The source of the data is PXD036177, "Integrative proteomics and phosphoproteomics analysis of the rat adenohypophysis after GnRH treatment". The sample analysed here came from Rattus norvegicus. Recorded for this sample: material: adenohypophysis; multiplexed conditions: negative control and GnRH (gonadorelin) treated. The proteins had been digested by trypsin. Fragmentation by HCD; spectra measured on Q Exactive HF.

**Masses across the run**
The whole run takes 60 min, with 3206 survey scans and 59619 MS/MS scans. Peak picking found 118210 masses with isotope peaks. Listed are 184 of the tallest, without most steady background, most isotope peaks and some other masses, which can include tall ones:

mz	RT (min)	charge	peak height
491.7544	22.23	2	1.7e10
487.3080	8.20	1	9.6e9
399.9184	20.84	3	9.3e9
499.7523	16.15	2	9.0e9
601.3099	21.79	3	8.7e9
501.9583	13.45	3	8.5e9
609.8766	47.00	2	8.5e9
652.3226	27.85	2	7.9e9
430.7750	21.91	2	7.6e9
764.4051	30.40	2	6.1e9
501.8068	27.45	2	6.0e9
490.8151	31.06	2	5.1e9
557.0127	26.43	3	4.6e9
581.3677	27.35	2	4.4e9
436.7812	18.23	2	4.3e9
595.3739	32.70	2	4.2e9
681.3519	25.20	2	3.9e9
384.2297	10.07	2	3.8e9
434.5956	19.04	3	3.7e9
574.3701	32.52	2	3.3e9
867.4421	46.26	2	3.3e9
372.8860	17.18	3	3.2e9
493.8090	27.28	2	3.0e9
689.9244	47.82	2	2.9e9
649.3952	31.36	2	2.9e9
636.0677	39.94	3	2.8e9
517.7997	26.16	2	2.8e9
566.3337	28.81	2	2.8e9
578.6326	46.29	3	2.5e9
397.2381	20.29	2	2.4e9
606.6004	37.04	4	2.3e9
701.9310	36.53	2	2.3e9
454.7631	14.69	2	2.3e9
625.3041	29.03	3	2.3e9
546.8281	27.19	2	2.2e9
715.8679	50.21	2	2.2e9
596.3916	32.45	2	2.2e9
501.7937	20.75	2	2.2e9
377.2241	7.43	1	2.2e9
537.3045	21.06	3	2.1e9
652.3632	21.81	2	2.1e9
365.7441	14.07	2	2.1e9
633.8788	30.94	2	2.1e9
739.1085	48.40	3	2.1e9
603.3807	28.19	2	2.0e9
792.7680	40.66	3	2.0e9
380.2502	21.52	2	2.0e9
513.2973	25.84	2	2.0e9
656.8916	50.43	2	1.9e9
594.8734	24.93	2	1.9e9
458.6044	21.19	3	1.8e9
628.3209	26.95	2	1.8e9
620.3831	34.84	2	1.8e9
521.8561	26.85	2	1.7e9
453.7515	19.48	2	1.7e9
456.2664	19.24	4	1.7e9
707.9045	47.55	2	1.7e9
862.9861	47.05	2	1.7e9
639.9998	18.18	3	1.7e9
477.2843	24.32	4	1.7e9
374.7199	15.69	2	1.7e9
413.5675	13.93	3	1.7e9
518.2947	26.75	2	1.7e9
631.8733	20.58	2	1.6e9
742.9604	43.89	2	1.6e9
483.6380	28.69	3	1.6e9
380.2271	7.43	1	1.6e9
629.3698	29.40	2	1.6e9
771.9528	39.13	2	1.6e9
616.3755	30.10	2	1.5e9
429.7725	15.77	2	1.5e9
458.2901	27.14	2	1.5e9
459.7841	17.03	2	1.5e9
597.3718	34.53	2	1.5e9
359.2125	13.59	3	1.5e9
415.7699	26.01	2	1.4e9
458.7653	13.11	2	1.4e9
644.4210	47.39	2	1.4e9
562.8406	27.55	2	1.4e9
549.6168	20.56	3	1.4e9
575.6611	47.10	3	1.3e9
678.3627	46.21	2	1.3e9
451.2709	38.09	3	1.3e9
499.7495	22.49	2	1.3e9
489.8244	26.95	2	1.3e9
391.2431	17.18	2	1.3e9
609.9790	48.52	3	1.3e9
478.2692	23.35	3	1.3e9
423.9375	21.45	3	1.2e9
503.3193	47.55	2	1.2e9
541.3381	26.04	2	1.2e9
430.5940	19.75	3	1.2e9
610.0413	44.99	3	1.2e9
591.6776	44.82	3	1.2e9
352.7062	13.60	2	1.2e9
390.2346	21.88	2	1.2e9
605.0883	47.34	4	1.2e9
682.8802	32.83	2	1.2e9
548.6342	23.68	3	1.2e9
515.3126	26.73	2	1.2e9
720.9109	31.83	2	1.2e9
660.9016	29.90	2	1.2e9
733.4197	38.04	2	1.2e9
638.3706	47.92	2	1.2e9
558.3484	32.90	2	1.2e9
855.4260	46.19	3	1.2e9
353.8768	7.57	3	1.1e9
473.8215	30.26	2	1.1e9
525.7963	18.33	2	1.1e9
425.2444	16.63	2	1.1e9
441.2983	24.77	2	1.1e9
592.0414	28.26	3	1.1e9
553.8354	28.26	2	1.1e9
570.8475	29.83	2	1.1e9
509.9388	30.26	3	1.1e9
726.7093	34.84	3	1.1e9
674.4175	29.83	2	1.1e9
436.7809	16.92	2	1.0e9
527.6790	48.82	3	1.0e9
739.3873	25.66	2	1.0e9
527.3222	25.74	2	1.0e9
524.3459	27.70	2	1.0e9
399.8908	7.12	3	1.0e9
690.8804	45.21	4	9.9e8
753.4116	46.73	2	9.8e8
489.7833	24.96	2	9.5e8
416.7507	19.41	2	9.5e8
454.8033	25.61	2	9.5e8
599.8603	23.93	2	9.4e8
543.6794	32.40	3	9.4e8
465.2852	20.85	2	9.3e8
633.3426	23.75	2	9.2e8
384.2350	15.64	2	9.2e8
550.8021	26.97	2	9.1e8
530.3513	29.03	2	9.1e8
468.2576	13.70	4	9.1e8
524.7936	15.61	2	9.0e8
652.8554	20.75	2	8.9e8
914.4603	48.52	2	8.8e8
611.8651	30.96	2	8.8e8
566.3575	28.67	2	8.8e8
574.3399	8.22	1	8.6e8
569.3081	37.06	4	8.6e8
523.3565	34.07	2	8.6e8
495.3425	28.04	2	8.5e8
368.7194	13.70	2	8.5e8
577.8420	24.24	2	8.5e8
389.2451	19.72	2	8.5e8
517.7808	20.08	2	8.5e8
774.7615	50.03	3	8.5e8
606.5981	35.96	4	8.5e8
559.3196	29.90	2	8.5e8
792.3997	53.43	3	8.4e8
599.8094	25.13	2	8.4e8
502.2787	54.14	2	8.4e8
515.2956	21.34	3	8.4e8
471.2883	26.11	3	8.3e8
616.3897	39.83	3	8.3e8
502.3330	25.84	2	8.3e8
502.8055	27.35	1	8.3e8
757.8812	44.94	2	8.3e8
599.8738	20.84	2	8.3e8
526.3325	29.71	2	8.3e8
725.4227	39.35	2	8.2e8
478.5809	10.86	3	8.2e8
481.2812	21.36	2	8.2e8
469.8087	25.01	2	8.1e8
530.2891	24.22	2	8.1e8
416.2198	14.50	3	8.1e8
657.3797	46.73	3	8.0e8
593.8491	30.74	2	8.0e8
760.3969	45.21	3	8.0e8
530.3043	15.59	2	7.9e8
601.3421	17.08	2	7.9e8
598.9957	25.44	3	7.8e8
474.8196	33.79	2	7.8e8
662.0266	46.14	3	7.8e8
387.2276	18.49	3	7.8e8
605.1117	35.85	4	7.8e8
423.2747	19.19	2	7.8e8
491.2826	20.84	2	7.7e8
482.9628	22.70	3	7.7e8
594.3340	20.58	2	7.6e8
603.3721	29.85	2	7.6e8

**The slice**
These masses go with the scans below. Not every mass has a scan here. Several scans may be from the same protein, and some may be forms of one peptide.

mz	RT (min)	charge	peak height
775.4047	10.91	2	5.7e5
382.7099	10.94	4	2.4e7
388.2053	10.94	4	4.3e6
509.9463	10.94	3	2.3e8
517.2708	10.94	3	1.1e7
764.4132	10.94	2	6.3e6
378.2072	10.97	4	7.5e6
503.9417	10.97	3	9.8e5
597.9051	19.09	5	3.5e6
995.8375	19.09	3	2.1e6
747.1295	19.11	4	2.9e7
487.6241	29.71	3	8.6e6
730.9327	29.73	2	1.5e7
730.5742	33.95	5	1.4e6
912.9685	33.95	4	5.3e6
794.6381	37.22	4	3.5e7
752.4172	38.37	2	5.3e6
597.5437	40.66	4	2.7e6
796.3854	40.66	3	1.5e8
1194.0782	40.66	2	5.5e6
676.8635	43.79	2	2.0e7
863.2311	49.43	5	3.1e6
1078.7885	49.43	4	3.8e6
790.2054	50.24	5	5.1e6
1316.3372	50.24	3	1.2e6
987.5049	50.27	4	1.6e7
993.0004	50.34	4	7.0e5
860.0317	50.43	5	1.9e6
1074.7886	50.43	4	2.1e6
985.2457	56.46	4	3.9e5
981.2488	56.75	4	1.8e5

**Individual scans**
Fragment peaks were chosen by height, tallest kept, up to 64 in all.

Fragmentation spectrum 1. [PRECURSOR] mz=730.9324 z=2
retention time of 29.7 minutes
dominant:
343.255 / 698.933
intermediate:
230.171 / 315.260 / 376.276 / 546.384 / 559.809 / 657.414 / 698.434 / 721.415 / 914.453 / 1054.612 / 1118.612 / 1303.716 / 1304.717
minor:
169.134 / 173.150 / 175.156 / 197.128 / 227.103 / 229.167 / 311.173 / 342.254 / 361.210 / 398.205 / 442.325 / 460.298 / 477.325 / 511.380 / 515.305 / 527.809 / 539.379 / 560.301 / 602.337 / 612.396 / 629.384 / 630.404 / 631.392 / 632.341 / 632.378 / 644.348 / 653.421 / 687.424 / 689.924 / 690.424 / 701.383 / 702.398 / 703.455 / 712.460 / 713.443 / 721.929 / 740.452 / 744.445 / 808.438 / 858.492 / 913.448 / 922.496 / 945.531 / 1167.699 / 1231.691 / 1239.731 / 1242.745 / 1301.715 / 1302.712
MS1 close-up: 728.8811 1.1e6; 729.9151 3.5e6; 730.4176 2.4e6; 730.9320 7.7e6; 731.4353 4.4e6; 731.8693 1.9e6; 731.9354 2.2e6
Candidates:
1) [TMT6plex]-LPVNSPM[Oxidation]TK[TMT6plex] (90%)
2) [TMT6plex]-LPVNSP[Oxidation]MTK[TMT6plex] (5%)
Protein: Chromogranin-A (Chga, P10354)
Annotation (first sequence): parent-CH4SO^2+ 698.933; b1 343.255; whole tag 230.171; y8-CH4SO 1054.612; a1 315.260; y8 1118.612; y1 376.276; y4 721.415; y4-CH4SO 657.414; y8^2+ 559.809; b5 740.452; parent-H2O^2+ 721.929; b4 653.421; y6-CH4SO 858.492; y2 477.325; y8-CH4SO^2+ 527.809; b3 539.379; y5-CH4SO 744.445; y6 922.496; y5 808.438; a3 511.380; y2-NH3 460.298; a5 712.460; int PVNS 398.205; int PVN 311.173; y4^2+ 361.210

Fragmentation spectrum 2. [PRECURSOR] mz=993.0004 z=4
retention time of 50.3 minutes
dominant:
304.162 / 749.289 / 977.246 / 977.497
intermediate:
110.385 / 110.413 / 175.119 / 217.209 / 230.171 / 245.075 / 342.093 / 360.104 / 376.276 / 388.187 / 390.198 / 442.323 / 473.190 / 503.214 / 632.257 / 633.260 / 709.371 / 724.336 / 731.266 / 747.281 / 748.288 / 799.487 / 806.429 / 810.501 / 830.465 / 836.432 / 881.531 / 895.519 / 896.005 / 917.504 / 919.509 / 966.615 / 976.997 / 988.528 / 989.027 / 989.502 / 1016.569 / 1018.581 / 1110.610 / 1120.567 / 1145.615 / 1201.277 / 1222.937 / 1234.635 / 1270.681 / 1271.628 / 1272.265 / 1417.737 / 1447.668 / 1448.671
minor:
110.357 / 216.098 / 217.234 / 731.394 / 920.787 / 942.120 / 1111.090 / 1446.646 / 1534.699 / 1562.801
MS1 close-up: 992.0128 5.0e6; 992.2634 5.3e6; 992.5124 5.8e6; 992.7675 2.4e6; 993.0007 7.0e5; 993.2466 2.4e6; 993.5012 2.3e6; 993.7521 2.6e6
Candidates: not identified

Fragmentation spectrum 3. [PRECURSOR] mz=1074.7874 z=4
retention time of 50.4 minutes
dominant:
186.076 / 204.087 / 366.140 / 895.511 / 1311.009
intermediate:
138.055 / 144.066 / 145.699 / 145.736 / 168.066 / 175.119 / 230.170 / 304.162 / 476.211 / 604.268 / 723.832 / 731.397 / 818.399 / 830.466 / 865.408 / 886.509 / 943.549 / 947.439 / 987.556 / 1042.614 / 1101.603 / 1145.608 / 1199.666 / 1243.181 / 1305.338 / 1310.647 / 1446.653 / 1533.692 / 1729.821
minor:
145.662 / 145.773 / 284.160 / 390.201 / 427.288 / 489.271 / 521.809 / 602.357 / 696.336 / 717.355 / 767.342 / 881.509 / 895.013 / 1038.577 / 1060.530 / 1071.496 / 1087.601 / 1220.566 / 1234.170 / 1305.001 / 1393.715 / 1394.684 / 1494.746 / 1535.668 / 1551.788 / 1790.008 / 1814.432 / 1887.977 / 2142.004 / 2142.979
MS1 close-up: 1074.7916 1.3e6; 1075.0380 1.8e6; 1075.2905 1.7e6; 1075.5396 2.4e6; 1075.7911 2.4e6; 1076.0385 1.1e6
Candidates:
1) [TMT6plex]-C[Carbamidomethyl]VLEVISDSLSK[TMT6plex]PSPMPVSPEC[Carbamidomethyl]LETLQGDER with O-linked sugar of composition HexNAc1Hex1 (+365.132 Da) (unlocalised) (90%)
Protein: Chromogranin-A (Chga, P10354)
Annotation: Y0^3+ 1311.009; oxonium HexNAc 204.087; oxonium HexNAc-H2O 186.076; b12^2+ 895.511; oxonium HexHexNAc 366.140; oxonium HexNAc fragment 138.055; oxonium HexNAc fragment 144.066; b16^2+ 1101.603; y2 304.162; b18^2+ 1199.666; y12 1446.653; oxonium HexNAc-2H2O 168.066; b5 830.466; b19^2+ 1243.181; y13 1533.692; b14^2+ 987.556; b12-H2O^2+ 886.509; y7 818.399; y4 476.211; b4 731.397; y5 604.268; b8 1145.608; y12^2+ 723.832; b6 943.549; y15^2+ 865.408; y8 947.439; whole tag 230.170; y15 1729.821; y1 175.119; y13^2+ 767.342; b3 602.357; y23^2+ 1393.715; y10 1220.566; b2 489.271; y6 717.355; y9 1060.530; b12 1790.008; y19^2+ 1071.496; b1 390.201; y19 2142.004; b19-H2O^2+ 1234.170; b29^2+ 1814.432; int PVS 284.160; y25^2+ 1494.746

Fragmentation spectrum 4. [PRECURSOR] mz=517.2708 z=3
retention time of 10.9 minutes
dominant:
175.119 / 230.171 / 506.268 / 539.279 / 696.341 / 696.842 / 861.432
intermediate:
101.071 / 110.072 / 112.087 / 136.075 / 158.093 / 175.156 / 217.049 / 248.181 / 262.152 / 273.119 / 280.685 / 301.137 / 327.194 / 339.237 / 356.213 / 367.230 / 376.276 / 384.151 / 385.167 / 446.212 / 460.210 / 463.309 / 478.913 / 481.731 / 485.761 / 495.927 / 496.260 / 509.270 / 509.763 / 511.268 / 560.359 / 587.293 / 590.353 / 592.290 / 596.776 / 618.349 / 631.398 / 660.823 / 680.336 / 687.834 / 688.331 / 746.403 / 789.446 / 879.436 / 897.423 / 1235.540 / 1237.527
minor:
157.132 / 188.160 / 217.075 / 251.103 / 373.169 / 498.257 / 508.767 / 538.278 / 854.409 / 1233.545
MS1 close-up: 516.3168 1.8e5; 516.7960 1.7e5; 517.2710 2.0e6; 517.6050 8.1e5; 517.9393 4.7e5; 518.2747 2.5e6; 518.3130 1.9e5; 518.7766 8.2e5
Candidates:
1) [TMT6plex]-HGDAASEAPSK[TMT6plex] with a sodium ion in place of a proton (+21.982 Da); the site is not settled (90%)
Protein: Chromogranin-A (Chga, P10354)
Annotation: y8^2+ 506.268; whole tag 230.171; b3 539.279; b7^2+ 460.210; y10^2+ 592.290; y3 560.359; y4 631.398; imm. H 110.072; parent-H2O^3+ 511.268; y1 376.276; b1 367.230; y3^2+ 280.685; y2 463.309; a1 339.237

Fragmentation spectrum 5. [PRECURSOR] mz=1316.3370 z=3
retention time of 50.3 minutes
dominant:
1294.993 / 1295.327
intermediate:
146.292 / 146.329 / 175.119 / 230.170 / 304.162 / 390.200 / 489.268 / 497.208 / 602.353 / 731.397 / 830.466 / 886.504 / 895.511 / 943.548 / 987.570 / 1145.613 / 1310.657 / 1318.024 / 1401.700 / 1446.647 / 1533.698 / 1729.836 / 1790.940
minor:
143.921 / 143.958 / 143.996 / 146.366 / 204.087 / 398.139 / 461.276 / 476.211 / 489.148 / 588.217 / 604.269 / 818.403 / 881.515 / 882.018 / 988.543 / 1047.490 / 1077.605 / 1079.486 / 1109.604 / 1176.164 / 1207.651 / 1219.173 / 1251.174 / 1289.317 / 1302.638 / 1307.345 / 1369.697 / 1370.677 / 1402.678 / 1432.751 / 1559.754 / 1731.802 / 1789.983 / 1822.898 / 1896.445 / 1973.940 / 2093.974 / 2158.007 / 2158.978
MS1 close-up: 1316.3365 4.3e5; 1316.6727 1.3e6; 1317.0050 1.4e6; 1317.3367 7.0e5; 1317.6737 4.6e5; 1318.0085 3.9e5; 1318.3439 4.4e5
Candidates:
1) [TMT6plex]-C[Carbamidomethyl]VLEVISDSLSK[TMT6plex]PSPM[Oxidation]PVSPEC[Carbamidomethyl]LETLQGDER (99%)
Protein: Chromogranin-A (Chga, P10354)
Annotation: y2 304.162; b12^2+ 895.511; b8 1145.613; b4 731.397; parent-NH3^3+ 1310.657; b5 830.466; whole tag 230.170; y12 1446.647; b6 943.548; y13 1533.698; b1 390.200; b3 602.353; b2 489.268; b12-H2O^2+ 886.504; y1 175.119; y23^2+ 1401.700; y7 818.403; b16^2+ 1109.604; y23-CH4SO^2+ 1369.697; y19 2158.007; y5 604.269; y4 476.211; b19^2+ 1251.174; y19^2+ 1079.486; b18^2+ 1207.651; y19-CH4SO 2093.974; b11 1432.751; y19-CH4SO^2+ 1047.490; a2 461.276

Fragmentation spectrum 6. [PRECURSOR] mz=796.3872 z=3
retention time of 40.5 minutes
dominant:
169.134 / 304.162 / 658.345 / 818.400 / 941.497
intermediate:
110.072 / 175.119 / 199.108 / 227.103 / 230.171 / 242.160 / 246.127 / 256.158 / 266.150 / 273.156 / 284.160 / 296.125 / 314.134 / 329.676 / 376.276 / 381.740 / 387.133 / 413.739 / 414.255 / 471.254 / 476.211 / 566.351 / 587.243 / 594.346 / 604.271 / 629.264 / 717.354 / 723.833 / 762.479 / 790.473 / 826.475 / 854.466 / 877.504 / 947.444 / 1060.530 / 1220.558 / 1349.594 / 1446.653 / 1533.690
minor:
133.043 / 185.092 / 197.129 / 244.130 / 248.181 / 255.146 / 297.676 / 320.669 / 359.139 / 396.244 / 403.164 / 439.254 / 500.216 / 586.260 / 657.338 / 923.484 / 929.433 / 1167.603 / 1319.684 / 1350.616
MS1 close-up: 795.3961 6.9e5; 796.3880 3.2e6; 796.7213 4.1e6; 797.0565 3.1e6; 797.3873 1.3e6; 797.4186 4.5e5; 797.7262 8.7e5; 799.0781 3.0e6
Compared with scan 5, this peptide measures about 1559.85 Da lighter. Shared peaks include that scan's y1, y2, y4, y5, y7, y12 and y13.
Candidates:
1) [TMT6plex]-PSPM[Oxidation]PVSPEC[Carbamidomethyl]LETLQGDER (95%)
Protein: Chromogranin-A (Chga, P10354)
Annotation: b4 658.345; y2 304.162; int PV-CO 169.134; b7 941.497; y7 818.400; b6 854.466; y8 947.444; y12 1446.653; y4 476.211; y5 604.271; y13 1533.690; int PVS 284.160; b7-CH4SO 877.504; b2 414.255; b4-CH4SO 594.346; int PEC[Carbamidomethyl] 387.133; y10 1220.558; y6 717.354; int PE 227.103; y9 1060.530; y1 175.119; whole tag 230.171; y12^2+ 723.833; int SPE-H2O 296.125; int PE-CO 199.108; int PVS-H2O 266.150; y5-NH3 587.243; a6 826.475; y11 1349.594; int PEC[Carbamidomethyl]LE 629.264; int SPE 314.134; int SP 185.092; int PV 197.129; int PEC[Carbamidomethyl]L 500.216; b7-H2O 923.484; y8-H2O 929.433; imm. C(cam) 133.043; b9 1167.603; int EC[Carbamidomethyl]L 403.164; b2-H2O 396.244; y5-H2O 586.260

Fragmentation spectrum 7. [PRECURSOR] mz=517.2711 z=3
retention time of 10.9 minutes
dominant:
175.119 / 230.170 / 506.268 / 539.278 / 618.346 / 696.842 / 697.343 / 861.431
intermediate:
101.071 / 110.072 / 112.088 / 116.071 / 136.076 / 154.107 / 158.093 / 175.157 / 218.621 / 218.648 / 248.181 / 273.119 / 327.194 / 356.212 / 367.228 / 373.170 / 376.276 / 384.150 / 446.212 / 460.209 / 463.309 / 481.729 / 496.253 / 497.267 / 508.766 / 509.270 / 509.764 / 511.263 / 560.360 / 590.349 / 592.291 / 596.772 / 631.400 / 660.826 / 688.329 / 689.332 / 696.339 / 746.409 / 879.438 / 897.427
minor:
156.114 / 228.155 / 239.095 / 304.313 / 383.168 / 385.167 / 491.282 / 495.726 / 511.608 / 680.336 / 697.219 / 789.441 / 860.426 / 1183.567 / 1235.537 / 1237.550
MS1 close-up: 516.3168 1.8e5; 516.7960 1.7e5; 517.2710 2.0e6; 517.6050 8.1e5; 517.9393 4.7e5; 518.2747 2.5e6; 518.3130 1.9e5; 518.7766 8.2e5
Same precursor as scan 4 and at about the same time. The peaks in common include that scan's b3, b7^2+, y1, y2, y3, y4, y8^2+ and y10^2+.
Candidates:
1) [TMT6plex]-HGDAASEAPSK[TMT6plex] and a sodium ion in place of a proton (+21.982 Da), position not fixed by the fragments (90%)
Protein: Chromogranin-A (Chga, P10354)
Annotation: y8^2+ 506.268; b3 539.278; whole tag 230.170; b7^2+ 460.209; y3 560.360; y10^2+ 592.291; y4 631.400; imm. H 110.072; b1 367.228; parent-H2O^3+ 511.263; y2 463.309; y1 376.276; y8-H2O^2+ 497.267; b8^2+ 495.726; y10 1183.567

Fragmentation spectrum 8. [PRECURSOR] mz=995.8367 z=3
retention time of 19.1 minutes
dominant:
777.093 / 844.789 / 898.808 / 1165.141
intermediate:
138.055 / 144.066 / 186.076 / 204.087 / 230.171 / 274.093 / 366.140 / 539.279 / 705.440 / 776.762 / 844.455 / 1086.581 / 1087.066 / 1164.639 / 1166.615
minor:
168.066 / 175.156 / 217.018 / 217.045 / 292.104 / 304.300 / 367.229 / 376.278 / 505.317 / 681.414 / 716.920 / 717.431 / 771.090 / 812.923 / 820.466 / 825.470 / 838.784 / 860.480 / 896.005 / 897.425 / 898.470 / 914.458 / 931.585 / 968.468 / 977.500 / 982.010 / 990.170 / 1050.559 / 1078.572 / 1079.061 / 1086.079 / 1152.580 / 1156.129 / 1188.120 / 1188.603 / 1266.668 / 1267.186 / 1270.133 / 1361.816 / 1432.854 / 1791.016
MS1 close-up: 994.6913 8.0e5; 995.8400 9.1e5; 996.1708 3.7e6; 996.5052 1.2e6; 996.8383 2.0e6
Candidates:
1) [TMT6plex]-HGDAASEAPSK[TMT6plex]DTVEK[TMT6plex] with O-linked sugar of composition HexNAc1Hex1NeuAc1 (+656.228 Da); the site is not settled (90%)
Protein: Chromogranin-A (Chga, P10354)
Annotation: Y1^3+ 844.789; Y0^2+ 1165.141; Y0^3+ 777.093; oxonium HexNAc-H2O 186.076; oxonium HexNAc 204.087; b3 539.279; oxonium HexHexNAc 366.140; whole tag 230.171; y4 705.440; oxonium HexNAc fragment 138.055; oxonium HexNAc fragment 144.066; oxonium NeuAc-H2O 274.093; b1 367.229; oxonium HexNAc-2H2O 168.066; y9^2+ 716.920; y8^2+ 681.414; y13^2+ 896.005; b8 968.468; y15^2+ 982.010; y1 376.278; b7 897.425; b12^2+ 812.923; Y1^2+ 1266.668; oxonium NeuAc 292.104; b15^2+ 977.500; y5 820.466; y13 1791.016; y9 1432.854; y2 505.317; y8 1361.816; y12^2+ 860.480

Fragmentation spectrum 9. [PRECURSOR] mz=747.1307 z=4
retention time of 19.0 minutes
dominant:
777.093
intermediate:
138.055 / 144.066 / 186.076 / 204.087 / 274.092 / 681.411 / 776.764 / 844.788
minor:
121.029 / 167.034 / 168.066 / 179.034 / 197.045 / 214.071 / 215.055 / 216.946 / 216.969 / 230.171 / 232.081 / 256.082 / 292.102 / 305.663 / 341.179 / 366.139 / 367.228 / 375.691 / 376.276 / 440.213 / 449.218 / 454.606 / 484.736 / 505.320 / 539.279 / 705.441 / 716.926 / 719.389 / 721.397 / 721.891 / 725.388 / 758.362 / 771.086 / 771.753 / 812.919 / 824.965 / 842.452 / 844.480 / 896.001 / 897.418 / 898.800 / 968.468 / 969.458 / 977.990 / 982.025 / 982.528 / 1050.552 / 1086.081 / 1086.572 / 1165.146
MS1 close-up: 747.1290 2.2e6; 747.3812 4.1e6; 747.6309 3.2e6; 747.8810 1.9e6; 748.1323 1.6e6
Candidates:
1) [TMT6plex]-HGDAASEAPSK[TMT6plex]DTVEK[TMT6plex] with O-linked sugar of composition HexNAc1Hex1NeuAc1 (+656.228 Da) (unlocalised) (90%)
Protein: Chromogranin-A (Chga, P10354)
Annotation: Y0^3+ 777.093; oxonium HexNAc 204.087; oxonium NeuAc-H2O 274.092; oxonium HexNAc-H2O 186.076; Y1^3+ 844.788; y8^2+ 681.411; oxonium HexNAc fragment 144.066; oxonium HexNAc fragment 138.055; b3 539.279; oxonium NeuAc 292.102; y13^2+ 896.001; oxonium HexNAc-2H2O 168.066; y9^2+ 716.926; whole tag 230.171; Y0^2+ 1165.146; b8 968.468; b7^2+ 449.218; oxonium HexHexNAc 366.139; y8^3+ 454.606; b12^2+ 812.919; y15^2+ isotope 982.528; y4 705.441; b1 367.228; y11^2+ 824.965; y2 505.320; y1 376.276; b7-H2O^2+ 440.213; b7 897.418; y15^2+ 982.025; b5^2+ 341.179; b6-H2O^2+ 375.691; b4^2+ 305.663; b8^2+ 484.736

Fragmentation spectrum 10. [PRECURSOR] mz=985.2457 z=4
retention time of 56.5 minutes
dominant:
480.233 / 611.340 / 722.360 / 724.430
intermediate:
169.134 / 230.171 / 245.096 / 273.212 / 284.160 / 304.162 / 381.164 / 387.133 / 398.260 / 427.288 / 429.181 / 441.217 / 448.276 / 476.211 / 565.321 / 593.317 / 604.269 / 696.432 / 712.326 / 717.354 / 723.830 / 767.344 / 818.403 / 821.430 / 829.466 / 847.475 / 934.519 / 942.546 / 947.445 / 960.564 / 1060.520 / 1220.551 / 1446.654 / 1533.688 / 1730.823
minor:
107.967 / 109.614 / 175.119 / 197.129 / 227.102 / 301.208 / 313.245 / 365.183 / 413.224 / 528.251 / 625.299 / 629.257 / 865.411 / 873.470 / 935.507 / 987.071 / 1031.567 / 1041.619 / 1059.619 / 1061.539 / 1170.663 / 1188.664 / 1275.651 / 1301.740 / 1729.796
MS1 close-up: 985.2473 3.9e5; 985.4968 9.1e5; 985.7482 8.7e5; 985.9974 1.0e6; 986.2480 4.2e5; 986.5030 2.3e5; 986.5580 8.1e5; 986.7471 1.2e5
Against scan 5, this peptide measures about 9.04 Da lighter. The peaks in common include that scan's y1, y2, y4, y5, y7, y12 and y13. Moved by the same mass: that scan's b1 to 381.164, b2 to 480.233, b3 to 593.317, b4 to 722.360, b5 to 821.430.
Candidates:
1) [TMT6plex]-C[Trioxidation]VLEVISDSLSK[TMT6plex]PSPM[Oxidation]PVSPEC[Carbamidomethyl]LETLQGDER (75%)
2) [TMT6plex]-C[Trioxidation]VLEVISDSLSK[TMT6plex]PSP[Oxidation]MPVSPEC[Carbamidomethyl]LETLQGDER (5%)
3) [TMT6plex]-C[Trioxidation]VLEVISDSLSK[TMT6plex]P[Oxidation]SPMPVSPEC[Carbamidomethyl]LETLQGDER (5%)
Protein: Chromogranin-A (Chga, P10354)
Annotation (first sequence): b4 722.360; b2 480.233; b5 821.430; y12 1446.654; b1 381.164; b3 593.317; y13 1533.688; y2 304.162; int PSPM[Oxidation] 429.181; int PM[Oxidation] 245.096; y8 947.445; y7 818.403; y12^2+ 723.830; y4 476.211; whole tag 230.171; y5 604.269; int PV-CO 169.134; int PVS 284.160; a3 565.321; y6 717.354; int PM[Oxidation]PV 441.217; b6 934.519; y10 1220.551; int PEC[Carbamidomethyl] 387.133; y9 1060.520; y13^2+ 767.344; y15 1729.796; y15^2+ 865.411; int PSPM[Oxidation]PV 625.299; int PE 227.102; int PV 197.129; y1 175.119; b15^2+ 1031.567; int PM[Oxidation]PVS 528.251; int PEC[Carbamidomethyl]LE 629.257

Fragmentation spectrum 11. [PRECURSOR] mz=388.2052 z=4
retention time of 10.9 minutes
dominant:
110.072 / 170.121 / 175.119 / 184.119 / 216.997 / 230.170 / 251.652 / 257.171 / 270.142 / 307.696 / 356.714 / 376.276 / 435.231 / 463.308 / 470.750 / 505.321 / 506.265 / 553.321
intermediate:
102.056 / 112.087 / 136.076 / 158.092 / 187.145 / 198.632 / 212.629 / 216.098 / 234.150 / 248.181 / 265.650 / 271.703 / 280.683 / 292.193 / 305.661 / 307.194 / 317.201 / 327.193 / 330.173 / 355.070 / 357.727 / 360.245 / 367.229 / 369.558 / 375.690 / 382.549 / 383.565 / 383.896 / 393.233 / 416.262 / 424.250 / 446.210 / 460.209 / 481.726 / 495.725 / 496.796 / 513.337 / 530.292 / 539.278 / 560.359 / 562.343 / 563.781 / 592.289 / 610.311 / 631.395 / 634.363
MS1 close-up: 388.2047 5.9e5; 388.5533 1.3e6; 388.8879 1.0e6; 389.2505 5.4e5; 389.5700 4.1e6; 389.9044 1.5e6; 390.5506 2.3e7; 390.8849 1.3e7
Same neutral mass as scan 7, at another charge and at about the same time. Shared peaks include scan 7's b7^2+, b8^2+, y1, y2, y3, y4, y8^2+ and y10^2+.
Candidates:
1) [TMT6plex]-HGDAASEAPSK[TMT6plex], carrying a sodium ion in place of a proton (+21.982 Da) at an undetermined site (90%)
Protein: Chromogranin-A (Chga, P10354)
Annotation: b3^2+ 270.142; b1^2+ 184.119; y1 376.276; whole tag 230.170; imm. H 110.072; y7^2+ 470.750; y8^2+ 506.265; y6^2+ 435.231; y2 463.308; b3 539.278; b7^2+ 460.209; b4^2+ 305.661; y9^2+ 563.781; b1 367.229; y3 560.359; y10^2+ 592.289; y3^2+ 280.683; b2^2+ 212.629; b8^2+ 495.725; y4-H2O^2+ 307.194; b2 424.250; b6-H2O^2+ 375.690; b4 610.311; y4 631.395

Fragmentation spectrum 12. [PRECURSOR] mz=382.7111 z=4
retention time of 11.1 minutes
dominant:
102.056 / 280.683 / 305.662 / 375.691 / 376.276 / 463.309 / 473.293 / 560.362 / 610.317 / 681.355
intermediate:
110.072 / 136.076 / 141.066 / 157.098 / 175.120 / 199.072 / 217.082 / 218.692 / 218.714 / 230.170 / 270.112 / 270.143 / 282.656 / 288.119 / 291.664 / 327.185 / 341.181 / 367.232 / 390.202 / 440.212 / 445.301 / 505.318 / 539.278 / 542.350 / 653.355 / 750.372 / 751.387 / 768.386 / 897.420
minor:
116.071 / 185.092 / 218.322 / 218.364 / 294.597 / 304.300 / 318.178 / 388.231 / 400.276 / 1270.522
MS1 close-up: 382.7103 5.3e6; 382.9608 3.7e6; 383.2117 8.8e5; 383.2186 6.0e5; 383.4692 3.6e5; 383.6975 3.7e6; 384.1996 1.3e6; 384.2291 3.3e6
Against scan 4, this peptide measures about 21.98 Da lighter. The peaks in common include that scan's b1, b3, y1, y2, y3 and y3^2+.
Candidates:
1) [TMT6plex]-HGDAASEAPSK[TMT6plex] (99%)
Protein: Chromogranin-A (Chga, P10354)
Annotation: y2 463.309; b6-H2O^2+ 375.691; b4^2+ 305.662; y3 560.362; y3^2+ 280.683; y1 376.276; b5 681.355; imm. E 102.056; b4 610.317; b3^2+ 270.143; b3 539.278; b5^2+ 341.181; b6-H2O 750.372; imm. H 110.072; int SE 217.082; whole tag 230.170; int SE-H2O 199.072; b6 768.386; y3-H2O 542.350; b7-H2O^2+ 440.212; int PS-CO 157.098; int ASE 288.119; b1 367.232; y2-H2O 445.301; a5 653.355; int ASE-H2O 270.112; int PS 185.092

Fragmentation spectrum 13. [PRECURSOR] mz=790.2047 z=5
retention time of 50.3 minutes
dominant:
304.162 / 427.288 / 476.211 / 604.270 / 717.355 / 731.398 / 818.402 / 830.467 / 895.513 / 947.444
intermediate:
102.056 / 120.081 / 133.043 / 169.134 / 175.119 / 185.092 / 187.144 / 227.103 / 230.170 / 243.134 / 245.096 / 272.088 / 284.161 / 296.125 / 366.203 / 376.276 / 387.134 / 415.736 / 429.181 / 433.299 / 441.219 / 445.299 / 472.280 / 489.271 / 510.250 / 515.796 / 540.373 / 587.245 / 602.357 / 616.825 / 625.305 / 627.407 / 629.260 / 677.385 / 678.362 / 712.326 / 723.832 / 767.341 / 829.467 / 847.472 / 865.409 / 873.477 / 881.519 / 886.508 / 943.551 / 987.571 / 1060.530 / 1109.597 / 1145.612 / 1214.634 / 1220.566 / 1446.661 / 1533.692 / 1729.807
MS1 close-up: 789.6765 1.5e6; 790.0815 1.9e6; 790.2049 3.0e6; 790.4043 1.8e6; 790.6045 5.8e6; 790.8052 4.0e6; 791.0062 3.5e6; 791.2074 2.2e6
Same neutral mass as scan 5, in a different charge state and at about the same time. Recurring here: that scan's b16^2+, y1, y2, y4, y5, y7, y12 and y13.
Candidates:
1) [TMT6plex]-C[Carbamidomethyl]VLEVISDSLSK[TMT6plex]PSPM[Oxidation]PVSPEC[Carbamidomethyl]LETLQGDER (99%)
Protein: Chromogranin-A (Chga, P10354)
Annotation: b5 830.467; b12^2+ 895.513; b4 731.398; y5 604.270; y7 818.402; y2 304.162; y4 476.211; y8 947.444; int SK[TMT6plex]-H2O 427.288; y6 717.355; int PSPM[Oxidation] 429.181; int PM[Oxidation] 245.096; b6 943.551; whole tag 230.170; b12-H2O^2+ 886.508; y12 1446.661; y1 175.119; y5-NH3 587.245; y13 1533.692; int PVS 284.161; b16^2+ 1109.597; int PEC[Carbamidomethyl] 387.134; b3 602.357; b2 489.271; imm. C(cam) 133.043; y12^2+ 723.832; y9 1060.530; int PM[Oxidation]PV 441.219; int PE 227.103; imm. E 102.056; int PSPM[Oxidation]PV 625.305; y15^2+ 865.409; b9-H2O 1214.634; int SK[TMT6plex] 445.299; y15 1729.807; y13^2+ 767.341; int PS 185.092; b8 1145.612; int PEC[Carbamidomethyl]LE 629.260; y10 1220.566; int LE 243.134

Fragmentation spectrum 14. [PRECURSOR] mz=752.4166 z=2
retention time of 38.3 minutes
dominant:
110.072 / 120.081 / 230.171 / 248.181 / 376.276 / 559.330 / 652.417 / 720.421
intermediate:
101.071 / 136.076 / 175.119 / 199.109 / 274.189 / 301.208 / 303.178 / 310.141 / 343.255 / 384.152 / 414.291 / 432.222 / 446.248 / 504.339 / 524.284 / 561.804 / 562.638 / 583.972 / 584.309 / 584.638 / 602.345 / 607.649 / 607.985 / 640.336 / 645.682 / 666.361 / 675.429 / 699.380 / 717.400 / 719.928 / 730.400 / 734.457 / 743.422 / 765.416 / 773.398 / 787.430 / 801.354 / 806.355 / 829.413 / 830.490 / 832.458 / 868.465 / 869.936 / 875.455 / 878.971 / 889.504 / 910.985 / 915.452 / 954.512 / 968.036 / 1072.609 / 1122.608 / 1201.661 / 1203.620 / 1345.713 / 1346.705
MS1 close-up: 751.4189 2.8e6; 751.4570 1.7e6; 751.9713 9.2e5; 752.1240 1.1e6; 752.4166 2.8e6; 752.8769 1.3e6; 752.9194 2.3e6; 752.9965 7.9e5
Candidates:
1) [TMT6plex]-ALTSDILEEQR (99%)
Protein: Ribosyldihydronicotinamide dehydrogenase [quinone] (Nqo2, Q6AY80)
Annotation: whole tag 230.171; b5 717.400; y1 175.119; y2 303.178; y6 787.430; b1 301.208; b6 830.490; b2 414.291; y3 432.222; y10 1203.620; b8 1072.609; b9 1201.661; imm. Q 101.071

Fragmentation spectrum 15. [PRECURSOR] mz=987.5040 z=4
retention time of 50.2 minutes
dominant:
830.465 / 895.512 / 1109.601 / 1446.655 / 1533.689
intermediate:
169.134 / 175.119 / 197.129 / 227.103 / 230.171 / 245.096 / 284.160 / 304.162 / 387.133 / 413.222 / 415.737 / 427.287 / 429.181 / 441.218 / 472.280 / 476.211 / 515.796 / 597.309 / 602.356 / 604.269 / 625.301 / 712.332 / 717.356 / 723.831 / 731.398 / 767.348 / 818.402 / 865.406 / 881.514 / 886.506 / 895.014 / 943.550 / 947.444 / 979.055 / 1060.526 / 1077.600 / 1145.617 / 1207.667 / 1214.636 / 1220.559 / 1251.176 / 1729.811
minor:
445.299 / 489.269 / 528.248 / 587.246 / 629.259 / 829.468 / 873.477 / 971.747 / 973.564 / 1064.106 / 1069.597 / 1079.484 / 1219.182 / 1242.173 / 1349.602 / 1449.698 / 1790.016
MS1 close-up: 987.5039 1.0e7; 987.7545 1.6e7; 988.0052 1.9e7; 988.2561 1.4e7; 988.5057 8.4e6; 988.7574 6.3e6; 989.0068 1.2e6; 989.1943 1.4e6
The same neutral mass as scan 13, at another charge and at about the same time. Recurring here: that scan's y9, y10, y12, y12^2+, y13, y13^2+, y15 and y15^2+.
Candidates:
1) [TMT6plex]-C[Carbamidomethyl]VLEVISDSLSK[TMT6plex]PSPM[Oxidation]PVSPEC[Carbamidomethyl]LETLQGDER (99%)
Protein: Chromogranin-A (Chga, P10354)
Annotation: b12^2+ 895.512; y12 1446.655; b5 830.465; y13 1533.689; b16^2+ 1109.601; y2 304.162; b12-H2O^2+ 886.506; b4 731.398; y12^2+ 723.831; int PSPM[Oxidation] 429.181; y7 818.402; y8 947.444; int PM[Oxidation] 245.096; y5 604.269; y4 476.211; b6 943.550; int PV-CO 169.134; whole tag 230.171; b18^2+ 1207.667; int PVS 284.160; b19^2+ 1251.176; y10 1220.559; y6 717.356; y13^2+ 767.348; int PSPM[Oxidation]PV 625.301; int SK[TMT6plex]-H2O 427.287; int PM[Oxidation]PV 441.218; y15^2+ 865.406; y9 1060.526; b8 1145.617; int PEC[Carbamidomethyl] 387.133; y15 1729.811; int PV 197.129; b3 602.356; int PE 227.103; y1 175.119; b9-H2O 1214.636; b2 489.269; b19-H2O^2+ 1242.173; int PEC[Carbamidomethyl]LE 629.259; int PM[Oxidation]PVS 528.248; y5-NH3 587.246; int SK[TMT6plex] 445.299; y11 1349.602; b12 1790.016

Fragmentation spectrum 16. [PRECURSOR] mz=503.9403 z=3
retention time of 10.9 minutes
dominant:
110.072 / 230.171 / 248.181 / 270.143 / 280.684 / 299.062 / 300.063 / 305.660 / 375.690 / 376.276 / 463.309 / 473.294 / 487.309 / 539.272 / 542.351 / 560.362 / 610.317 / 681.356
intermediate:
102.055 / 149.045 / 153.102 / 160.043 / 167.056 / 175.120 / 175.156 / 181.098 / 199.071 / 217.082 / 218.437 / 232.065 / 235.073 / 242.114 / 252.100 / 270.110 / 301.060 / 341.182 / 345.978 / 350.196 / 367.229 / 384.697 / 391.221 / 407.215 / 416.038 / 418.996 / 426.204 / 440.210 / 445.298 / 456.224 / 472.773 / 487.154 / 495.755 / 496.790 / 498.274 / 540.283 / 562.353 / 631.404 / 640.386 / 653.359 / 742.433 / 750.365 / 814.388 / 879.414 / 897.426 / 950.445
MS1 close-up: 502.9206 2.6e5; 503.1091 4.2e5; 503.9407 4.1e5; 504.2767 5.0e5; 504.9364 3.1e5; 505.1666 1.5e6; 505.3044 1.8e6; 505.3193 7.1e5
Against scan 12, the neutral mass is about 18.02 Da lighter. Recurring here: that scan's b4, b4^2+, b5, b5^2+, y1, y2, y3 and y3^2+.
Candidates:
1) [TMT6plex]-HGDAASE[Dehydrated]APSK[TMT6plex] (60%)
2) [TMT6plex]-HGDAAS[Dehydrated]EAPSK[TMT6plex] (30%)
Protein: Chromogranin-A (Chga, P10354)
Annotation (first sequence): y3 560.362; y1 376.276; whole tag 230.171; y3^2+ 280.684; b3^2+ 270.143; y2 463.309; b4 610.317; b4^2+ 305.660; b3 539.272; b5 681.356; y3-H2O 542.351; b6-H2O^2+ 375.690; imm. H 110.072; b5^2+ 341.182; y5 742.433; b7^2+ 440.210; int ASE[Dehydrated] 270.110; b1 367.229; b6-H2O 750.365; int SE[Dehydrated] 199.071; y2-H2O 445.298; a5 653.359; b7 879.414; int ASE[Dehydrated]-H2O 252.100; b6^2+ 384.697; b8 950.445; y4 631.404

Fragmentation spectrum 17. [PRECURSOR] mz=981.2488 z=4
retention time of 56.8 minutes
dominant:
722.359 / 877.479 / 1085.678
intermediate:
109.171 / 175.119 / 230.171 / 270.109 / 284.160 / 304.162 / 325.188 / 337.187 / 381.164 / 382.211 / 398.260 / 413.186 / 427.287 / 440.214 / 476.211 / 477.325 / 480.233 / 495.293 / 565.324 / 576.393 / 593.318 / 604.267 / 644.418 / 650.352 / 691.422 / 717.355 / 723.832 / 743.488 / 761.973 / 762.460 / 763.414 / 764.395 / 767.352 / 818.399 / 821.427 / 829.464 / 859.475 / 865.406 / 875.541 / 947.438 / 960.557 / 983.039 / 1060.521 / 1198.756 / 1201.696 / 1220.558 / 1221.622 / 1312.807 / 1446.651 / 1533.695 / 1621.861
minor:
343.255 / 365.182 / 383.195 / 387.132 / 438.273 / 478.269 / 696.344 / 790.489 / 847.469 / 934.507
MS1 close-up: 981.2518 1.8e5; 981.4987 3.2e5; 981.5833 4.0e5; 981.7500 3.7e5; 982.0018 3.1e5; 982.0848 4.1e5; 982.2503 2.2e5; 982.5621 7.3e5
Relative to scan 15, this peptide measures about 25.02 Da lighter. Shared peaks include that scan's y8, y9, y10, y12, y12^2+, y13, y13^2+ and y15^2+.
Candidates:
1) [TMT6plex]-C[Trioxidation]VLEVISDSLSK[TMT6plex]PSPMPVSPEC[Carbamidomethyl]LETLQGDER (90%)
Protein: Chromogranin-A (Chga, P10354)
Annotation: b4 722.359; b2 480.233; b14^2+ 983.039; b3 593.318; b5 821.427; b1 381.164; y2 304.162; y7 818.399; y12 1446.651; y8 947.438; y12^2+ 723.832; y5 604.267; y4 476.211; whole tag 230.171; y10 1220.558; int PVS 284.160; y6 717.355; y13 1533.695; y1 175.119; y9 1060.521; y15^2+ 865.406; y13^2+ 767.352; a3 565.324; int PSPM 413.186; int PEC[Carbamidomethyl] 387.132; b6 934.507

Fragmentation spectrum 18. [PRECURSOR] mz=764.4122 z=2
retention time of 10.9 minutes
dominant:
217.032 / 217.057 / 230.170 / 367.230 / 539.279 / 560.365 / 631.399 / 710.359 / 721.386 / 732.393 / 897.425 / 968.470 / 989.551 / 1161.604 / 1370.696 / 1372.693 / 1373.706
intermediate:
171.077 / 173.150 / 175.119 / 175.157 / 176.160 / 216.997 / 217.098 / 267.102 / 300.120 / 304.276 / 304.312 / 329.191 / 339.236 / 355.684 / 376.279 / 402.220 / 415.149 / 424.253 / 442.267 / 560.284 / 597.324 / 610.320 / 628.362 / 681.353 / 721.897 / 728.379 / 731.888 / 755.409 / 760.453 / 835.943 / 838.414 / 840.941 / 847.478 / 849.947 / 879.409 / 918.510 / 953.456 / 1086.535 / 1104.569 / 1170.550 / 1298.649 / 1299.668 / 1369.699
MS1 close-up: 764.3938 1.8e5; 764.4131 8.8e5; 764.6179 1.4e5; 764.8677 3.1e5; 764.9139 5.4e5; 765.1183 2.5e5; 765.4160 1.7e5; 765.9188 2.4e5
Same neutral mass as scan 12, at another charge and at about the same time. Recurring here: scan 12's b1, b3, b4, b5, y1 and y3.
Candidates:
1) [TMT6plex]-HGDAASEAPSK[TMT6plex] (99%)
Protein: Chromogranin-A (Chga, P10354)
Annotation: b3 539.279; whole tag 230.170; y3 560.365; y8 989.551; b1 367.230; b8 968.470; y10 1161.604; y4 631.399; b7 897.425; parent-H2O^2+ 755.409; b5 681.353; y6 847.478; y1 376.279; y7 918.510; b4 610.320; a1 339.236; b7-H2O 879.409; y9 1104.569; b2 424.253; y5 760.453

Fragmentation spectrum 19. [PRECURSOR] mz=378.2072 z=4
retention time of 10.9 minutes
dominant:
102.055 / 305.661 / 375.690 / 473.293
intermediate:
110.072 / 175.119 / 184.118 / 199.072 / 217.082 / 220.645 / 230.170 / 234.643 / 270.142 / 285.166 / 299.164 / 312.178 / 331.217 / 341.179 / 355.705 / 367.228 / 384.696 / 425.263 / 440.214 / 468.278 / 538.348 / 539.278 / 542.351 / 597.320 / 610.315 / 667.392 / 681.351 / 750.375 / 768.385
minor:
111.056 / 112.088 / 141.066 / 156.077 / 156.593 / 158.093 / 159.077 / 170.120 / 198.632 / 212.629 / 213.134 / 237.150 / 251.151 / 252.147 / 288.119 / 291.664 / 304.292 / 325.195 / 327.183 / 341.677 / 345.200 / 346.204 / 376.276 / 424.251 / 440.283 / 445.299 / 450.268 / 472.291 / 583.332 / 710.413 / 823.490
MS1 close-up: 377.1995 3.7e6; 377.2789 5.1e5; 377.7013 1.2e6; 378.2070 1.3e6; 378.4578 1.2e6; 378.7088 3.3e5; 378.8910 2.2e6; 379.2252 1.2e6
Against scan 18, the neutral mass is about 18.01 Da lighter. Recurring here: that scan's b1, b2, b3, b4, b5 and y1. Shifted by that mass: that scan's y3 to 542.351.
Candidates:
1) [TMT6plex]-HGDAASEAPS[Dehydrated]K[TMT6plex] (80%)
2) [TMT6plex]-HGDAASE[Dehydrated]APSK[TMT6plex] (5%)
Protein: Chromogranin-A (Chga, P10354)
Annotation (first sequence): imm. E 102.055; b4^2+ 305.661; b6-H2O^2+ 375.690; imm. H 110.072; y3 542.351; b3^2+ 270.142; b5^2+ 341.179; b4 610.315; whole tag 230.170; b3 539.278; b5 681.351; b6-H2O 750.375; b6^2+ 384.696; b6 768.385; b7-H2O^2+ 440.214; b1^2+ 184.118; b1 367.228; y1 376.276; y2 445.299; int ASE 288.119; b2 424.251; b2^2+ 212.629

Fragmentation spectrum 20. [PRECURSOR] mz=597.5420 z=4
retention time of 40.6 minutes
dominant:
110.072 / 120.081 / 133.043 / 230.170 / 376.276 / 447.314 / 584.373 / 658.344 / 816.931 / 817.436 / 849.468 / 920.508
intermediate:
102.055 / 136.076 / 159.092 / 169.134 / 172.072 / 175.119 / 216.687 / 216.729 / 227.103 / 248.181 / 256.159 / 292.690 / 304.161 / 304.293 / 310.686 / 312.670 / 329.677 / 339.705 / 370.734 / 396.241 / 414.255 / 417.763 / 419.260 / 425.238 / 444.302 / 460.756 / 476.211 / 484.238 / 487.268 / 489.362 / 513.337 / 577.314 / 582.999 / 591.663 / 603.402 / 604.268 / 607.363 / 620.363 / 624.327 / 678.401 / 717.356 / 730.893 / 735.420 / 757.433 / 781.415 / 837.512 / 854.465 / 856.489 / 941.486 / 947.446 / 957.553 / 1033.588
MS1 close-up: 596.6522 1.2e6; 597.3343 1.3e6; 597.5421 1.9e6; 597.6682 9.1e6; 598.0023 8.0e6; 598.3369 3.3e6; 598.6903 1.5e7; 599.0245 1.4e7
The same neutral mass as scan 6, at another charge and at about the same time. Recurring here: that scan's b6, b7, y1, y2, y4, y5, y6 and y8.
Candidates:
1) [TMT6plex]-PSPM[Oxidation]PVSPEC[Carbamidomethyl]LETLQGDER (80%)
2) [TMT6plex]-PSP[Oxidation]MPVSPEC[Carbamidomethyl]LETLQGDER (5%)
Protein: Chromogranin-A (Chga, P10354)
Annotation (first sequence): whole tag 230.170; imm. C(cam) 133.043; b4 658.344; y2 304.161; b2 414.255; y5 604.268; y6 717.356; b7 941.486; y4 476.211; b6 854.465; y8 947.446; b2-H2O 396.241; imm. E 102.055; y1 175.119

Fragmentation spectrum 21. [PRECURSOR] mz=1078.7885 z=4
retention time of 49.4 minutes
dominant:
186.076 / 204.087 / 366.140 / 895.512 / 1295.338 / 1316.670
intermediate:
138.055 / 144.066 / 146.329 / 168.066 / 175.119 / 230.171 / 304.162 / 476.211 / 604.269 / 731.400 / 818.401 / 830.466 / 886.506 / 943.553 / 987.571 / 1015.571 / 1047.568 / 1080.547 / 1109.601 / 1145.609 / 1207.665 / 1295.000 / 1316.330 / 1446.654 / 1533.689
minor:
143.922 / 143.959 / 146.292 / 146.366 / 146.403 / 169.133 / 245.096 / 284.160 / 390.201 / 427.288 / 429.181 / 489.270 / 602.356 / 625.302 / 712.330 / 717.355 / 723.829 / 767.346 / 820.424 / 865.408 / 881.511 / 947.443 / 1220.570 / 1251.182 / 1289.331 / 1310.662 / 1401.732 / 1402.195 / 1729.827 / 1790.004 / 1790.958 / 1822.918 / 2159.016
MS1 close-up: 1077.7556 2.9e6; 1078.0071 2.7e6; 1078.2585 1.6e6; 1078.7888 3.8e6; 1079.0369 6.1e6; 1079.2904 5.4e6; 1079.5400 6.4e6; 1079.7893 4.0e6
Candidates:
1) [TMT6plex]-C[Carbamidomethyl]VLEVISDSLSK[TMT6plex]PSPM[Oxidation]PVSPEC[Carbamidomethyl]LETLQGDER + O-linked sugar of composition HexNAc1Hex1 (+365.132 Da) (site open) (90%)
Protein: Chromogranin-A (Chga, P10354)
Annotation: Y0^3+ isotope 1316.670; oxonium HexNAc 204.087; oxonium HexNAc-H2O 186.076; oxonium HexHexNAc 366.140; b12^2+ 895.512; oxonium HexNAc fragment 144.066; oxonium HexNAc fragment 138.055; Y0^3+ 1316.330; y2 304.162; oxonium HexNAc-2H2O 168.066; y13 1533.689; b5 830.466; y12 1446.654; b16^2+ 1109.601; b4 731.400; whole tag 230.171; b12-H2O^2+ 886.506; b18^2+ 1207.665; y7 818.401; b8 1145.609; b6 943.553; y4 476.211; y5 604.269; y1 175.119; y12^2+ 723.829; b19^2+ 1251.182; b2 489.270; int PSPM[Oxidation] 429.181; y8 947.443; b1 390.201; int PM[Oxidation] 245.096; b3 602.356; y10 1220.570; y15^2+ 865.408; y6 717.355; b12 1790.004; y13^2+ 767.346; int PSPM[Oxidation]PV 625.302; int PVS 284.160

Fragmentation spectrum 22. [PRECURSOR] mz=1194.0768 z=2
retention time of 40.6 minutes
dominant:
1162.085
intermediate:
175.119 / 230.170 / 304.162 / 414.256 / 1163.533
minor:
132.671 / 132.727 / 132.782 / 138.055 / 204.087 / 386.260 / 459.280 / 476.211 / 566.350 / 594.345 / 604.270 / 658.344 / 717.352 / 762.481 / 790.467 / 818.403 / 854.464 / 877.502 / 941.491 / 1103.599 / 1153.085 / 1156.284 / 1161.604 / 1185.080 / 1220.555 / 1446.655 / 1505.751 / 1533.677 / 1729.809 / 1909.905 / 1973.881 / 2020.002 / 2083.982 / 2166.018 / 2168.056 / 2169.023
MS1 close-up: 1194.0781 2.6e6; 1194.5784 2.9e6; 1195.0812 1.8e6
The same neutral mass as scan 6, in a different charge state and at about the same time. Recurring here: scan 6's y2, y4, y5, y6, y7, y10, y12 and y13.
Candidates:
1) [TMT6plex]-PSPM[Oxidation]PVSPEC[Carbamidomethyl]LETLQGDER (70%)
2) [TMT6plex]-PSP[Oxidation]MPVSPEC[Carbamidomethyl]LETLQGDER (25%)
Protein: Chromogranin-A (Chga, P10354)
Annotation (first sequence): parent-CH4SO^2+ 1162.085; y2 304.162; b2 414.256; whole tag 230.170; y1 175.119; b4 658.344; b4-CH4SO 594.345; a2 386.260; y12 1446.655; y15 1729.809; y7 818.403; b6 854.464; b7-CH4SO 877.502; y13 1533.677; parent-H2O^2+ 1185.080; b6-CH4SO 790.467; b17-CH4SO 2020.002; y17-CH4SO 1909.905; b7 941.491; y10 1220.555; b17 2083.982; y4 476.211; y5 604.270; b9-CH4SO 1103.599; y17 1973.881; b12-CH4SO 1505.751; y6 717.352

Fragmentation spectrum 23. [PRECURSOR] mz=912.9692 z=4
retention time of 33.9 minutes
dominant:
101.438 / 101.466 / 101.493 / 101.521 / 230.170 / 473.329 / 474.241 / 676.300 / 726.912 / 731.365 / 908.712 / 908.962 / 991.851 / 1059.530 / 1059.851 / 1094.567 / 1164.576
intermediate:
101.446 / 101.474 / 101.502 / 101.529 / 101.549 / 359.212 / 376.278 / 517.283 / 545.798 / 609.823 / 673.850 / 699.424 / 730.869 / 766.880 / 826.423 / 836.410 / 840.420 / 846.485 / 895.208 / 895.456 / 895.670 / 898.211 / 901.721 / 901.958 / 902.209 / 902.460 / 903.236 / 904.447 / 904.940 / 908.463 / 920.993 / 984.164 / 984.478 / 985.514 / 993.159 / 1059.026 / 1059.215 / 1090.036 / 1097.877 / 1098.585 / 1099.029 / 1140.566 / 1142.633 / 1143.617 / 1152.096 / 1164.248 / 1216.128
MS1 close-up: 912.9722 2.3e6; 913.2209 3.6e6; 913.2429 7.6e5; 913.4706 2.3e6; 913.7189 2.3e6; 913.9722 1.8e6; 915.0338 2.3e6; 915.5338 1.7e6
Candidates:
1) [TMT6plex]-EDSDK[TMT6plex]GQQDAFEGTTEGPRPQAFPEPK[TMT6plex] (99%)
Protein: Chromogranin-A (Chga, P10354)
Annotation: b9^2+ 731.365; y11^2+ 726.912; y2 473.329; parent-NH3^4+ isotope 908.962; b25^3+ 1059.530; b4 676.300; parent-NH3^4+ 908.712; y18^2+ 1094.567; y23^3+ 991.851; whole tag 230.170; b2 474.241; b16^2+ 1099.029; y4 699.424; y15^2+ 920.993; b10^2+ 766.880; b12^2+ 904.940; parent-H2O^4+ 908.463; b7^2+ 609.823; y16^2+ 985.514; b8^2+ 673.850; b19^3+ 836.410; b11^2+ 840.420; y25^3+ 1059.215; b5^2+ 517.283; y19^2+ 1152.096; b1 359.212; y8 1142.633; y5 846.485; b23^3+ 984.164; y1 376.278; y20^2+ 1216.128; b6^2+ 545.798

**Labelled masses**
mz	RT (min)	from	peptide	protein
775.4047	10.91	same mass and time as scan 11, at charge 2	[TMT6plex]-HGDAASEAPSK[TMT6plex] with a sodium ion in place of a proton (+21.982 Da); the site is not settled	Chga
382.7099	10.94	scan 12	[TMT6plex]-HGDAASEAPSK[TMT6plex]	Chga
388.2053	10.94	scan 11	[TMT6plex]-HGDAASEAPSK[TMT6plex] + a sodium ion in place of a proton (+21.982 Da) (site open)	Chga
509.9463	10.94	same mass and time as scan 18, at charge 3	[TMT6plex]-HGDAASEAPSK[TMT6plex]	Chga
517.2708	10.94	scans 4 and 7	[TMT6plex]-HGDAASEAPSK[TMT6plex], carrying a sodium ion in place of a proton (+21.982 Da) at an undetermined site	Chga
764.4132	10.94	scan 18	[TMT6plex]-HGDAASEAPSK[TMT6plex]	Chga
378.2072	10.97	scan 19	[TMT6plex]-HGDAASEAPS[Dehydrated]K[TMT6plex] (site uncertain)	Chga
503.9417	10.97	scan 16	[TMT6plex]-HGDAASE[Dehydrated]APSK[TMT6plex] (site uncertain)	Chga
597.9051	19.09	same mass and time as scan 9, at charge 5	[TMT6plex]-HGDAASEAPSK[TMT6plex]DTVEK[TMT6plex] and O-linked sugar of composition HexNAc1Hex1NeuAc1 (+656.228 Da), position not fixed by the fragments	Chga
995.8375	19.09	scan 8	[TMT6plex]-HGDAASEAPSK[TMT6plex]DTVEK[TMT6plex] with O-linked sugar of composition HexNAc1Hex1NeuAc1 (+656.228 Da) (unlocalised)	Chga
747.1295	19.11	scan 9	[TMT6plex]-HGDAASEAPSK[TMT6plex]DTVEK[TMT6plex] plus O-linked sugar of composition HexNAc1Hex1NeuAc1 (+656.228 Da), site not determined	Chga
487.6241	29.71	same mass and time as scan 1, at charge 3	[TMT6plex]-LPVNSPM[Oxidation]TK[TMT6plex] (site uncertain)	Chga
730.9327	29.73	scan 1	[TMT6plex]-LPVNSPM[Oxidation]TK[TMT6plex] (site uncertain)	Chga
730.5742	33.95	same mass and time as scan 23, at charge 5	[TMT6plex]-EDSDK[TMT6plex]GQQDAFEGTTEGPRPQAFPEPK[TMT6plex]	Chga
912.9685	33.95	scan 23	[TMT6plex]-EDSDK[TMT6plex]GQQDAFEGTTEGPRPQAFPEPK[TMT6plex]	Chga
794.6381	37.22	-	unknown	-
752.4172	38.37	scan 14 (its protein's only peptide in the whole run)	[TMT6plex]-ALTSDILEEQR	Nqo2 (rests on one peptide)
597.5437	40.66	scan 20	[TMT6plex]-PSPM[Oxidation]PVSPEC[Carbamidomethyl]LETLQGDER (site uncertain)	Chga
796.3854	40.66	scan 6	[TMT6plex]-PSPM[Oxidation]PVSPEC[Carbamidomethyl]LETLQGDER	Chga
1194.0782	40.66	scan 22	[TMT6plex]-PSPM[Oxidation]PVSPEC[Carbamidomethyl]LETLQGDER (site uncertain)	Chga
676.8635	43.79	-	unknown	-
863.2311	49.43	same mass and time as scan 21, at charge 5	[TMT6plex]-C[Carbamidomethyl]VLEVISDSLSK[TMT6plex]PSPM[Oxidation]PVSPEC[Carbamidomethyl]LETLQGDER, carrying O-linked sugar of composition HexNAc1Hex1 (+365.132 Da) at an undetermined site	Chga
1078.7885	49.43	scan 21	[TMT6plex]-C[Carbamidomethyl]VLEVISDSLSK[TMT6plex]PSPM[Oxidation]PVSPEC[Carbamidomethyl]LETLQGDER + O-linked sugar of composition HexNAc1Hex1 (+365.132 Da) (site open)	Chga
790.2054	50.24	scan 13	[TMT6plex]-C[Carbamidomethyl]VLEVISDSLSK[TMT6plex]PSPM[Oxidation]PVSPEC[Carbamidomethyl]LETLQGDER	Chga
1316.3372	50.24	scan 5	[TMT6plex]-C[Carbamidomethyl]VLEVISDSLSK[TMT6plex]PSPM[Oxidation]PVSPEC[Carbamidomethyl]LETLQGDER	Chga
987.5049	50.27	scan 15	[TMT6plex]-C[Carbamidomethyl]VLEVISDSLSK[TMT6plex]PSPM[Oxidation]PVSPEC[Carbamidomethyl]LETLQGDER	Chga
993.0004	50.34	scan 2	unknown	-
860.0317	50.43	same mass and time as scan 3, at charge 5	[TMT6plex]-C[Carbamidomethyl]VLEVISDSLSK[TMT6plex]PSPMPVSPEC[Carbamidomethyl]LETLQGDER with O-linked sugar of composition HexNAc1Hex1 (+365.132 Da); the site is not settled	Chga
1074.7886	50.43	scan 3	[TMT6plex]-C[Carbamidomethyl]VLEVISDSLSK[TMT6plex]PSPMPVSPEC[Carbamidomethyl]LETLQGDER with O-linked sugar of composition HexNAc1Hex1 (+365.132 Da) (unlocalised)	Chga
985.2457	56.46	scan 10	[TMT6plex]-C[Trioxidation]VLEVISDSLSK[TMT6plex]PSPM[Oxidation]PVSPEC[Carbamidomethyl]LETLQGDER (site uncertain)	Chga
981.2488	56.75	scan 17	[TMT6plex]-C[Trioxidation]VLEVISDSLSK[TMT6plex]PSPMPVSPEC[Carbamidomethyl]LETLQGDER	Chga

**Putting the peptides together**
- Scans 1, 3, 4, 5, 6, 7, 8, 9, 10, 11, 12, 13, 15, 16, 17, 18, 19, 20, 21, 22 and 23: 6 peptides of Chromogranin-A (Chga, P10354). These scans cover residues 19-27, 35-65, 132-147 and 149-175 of its 466 residues.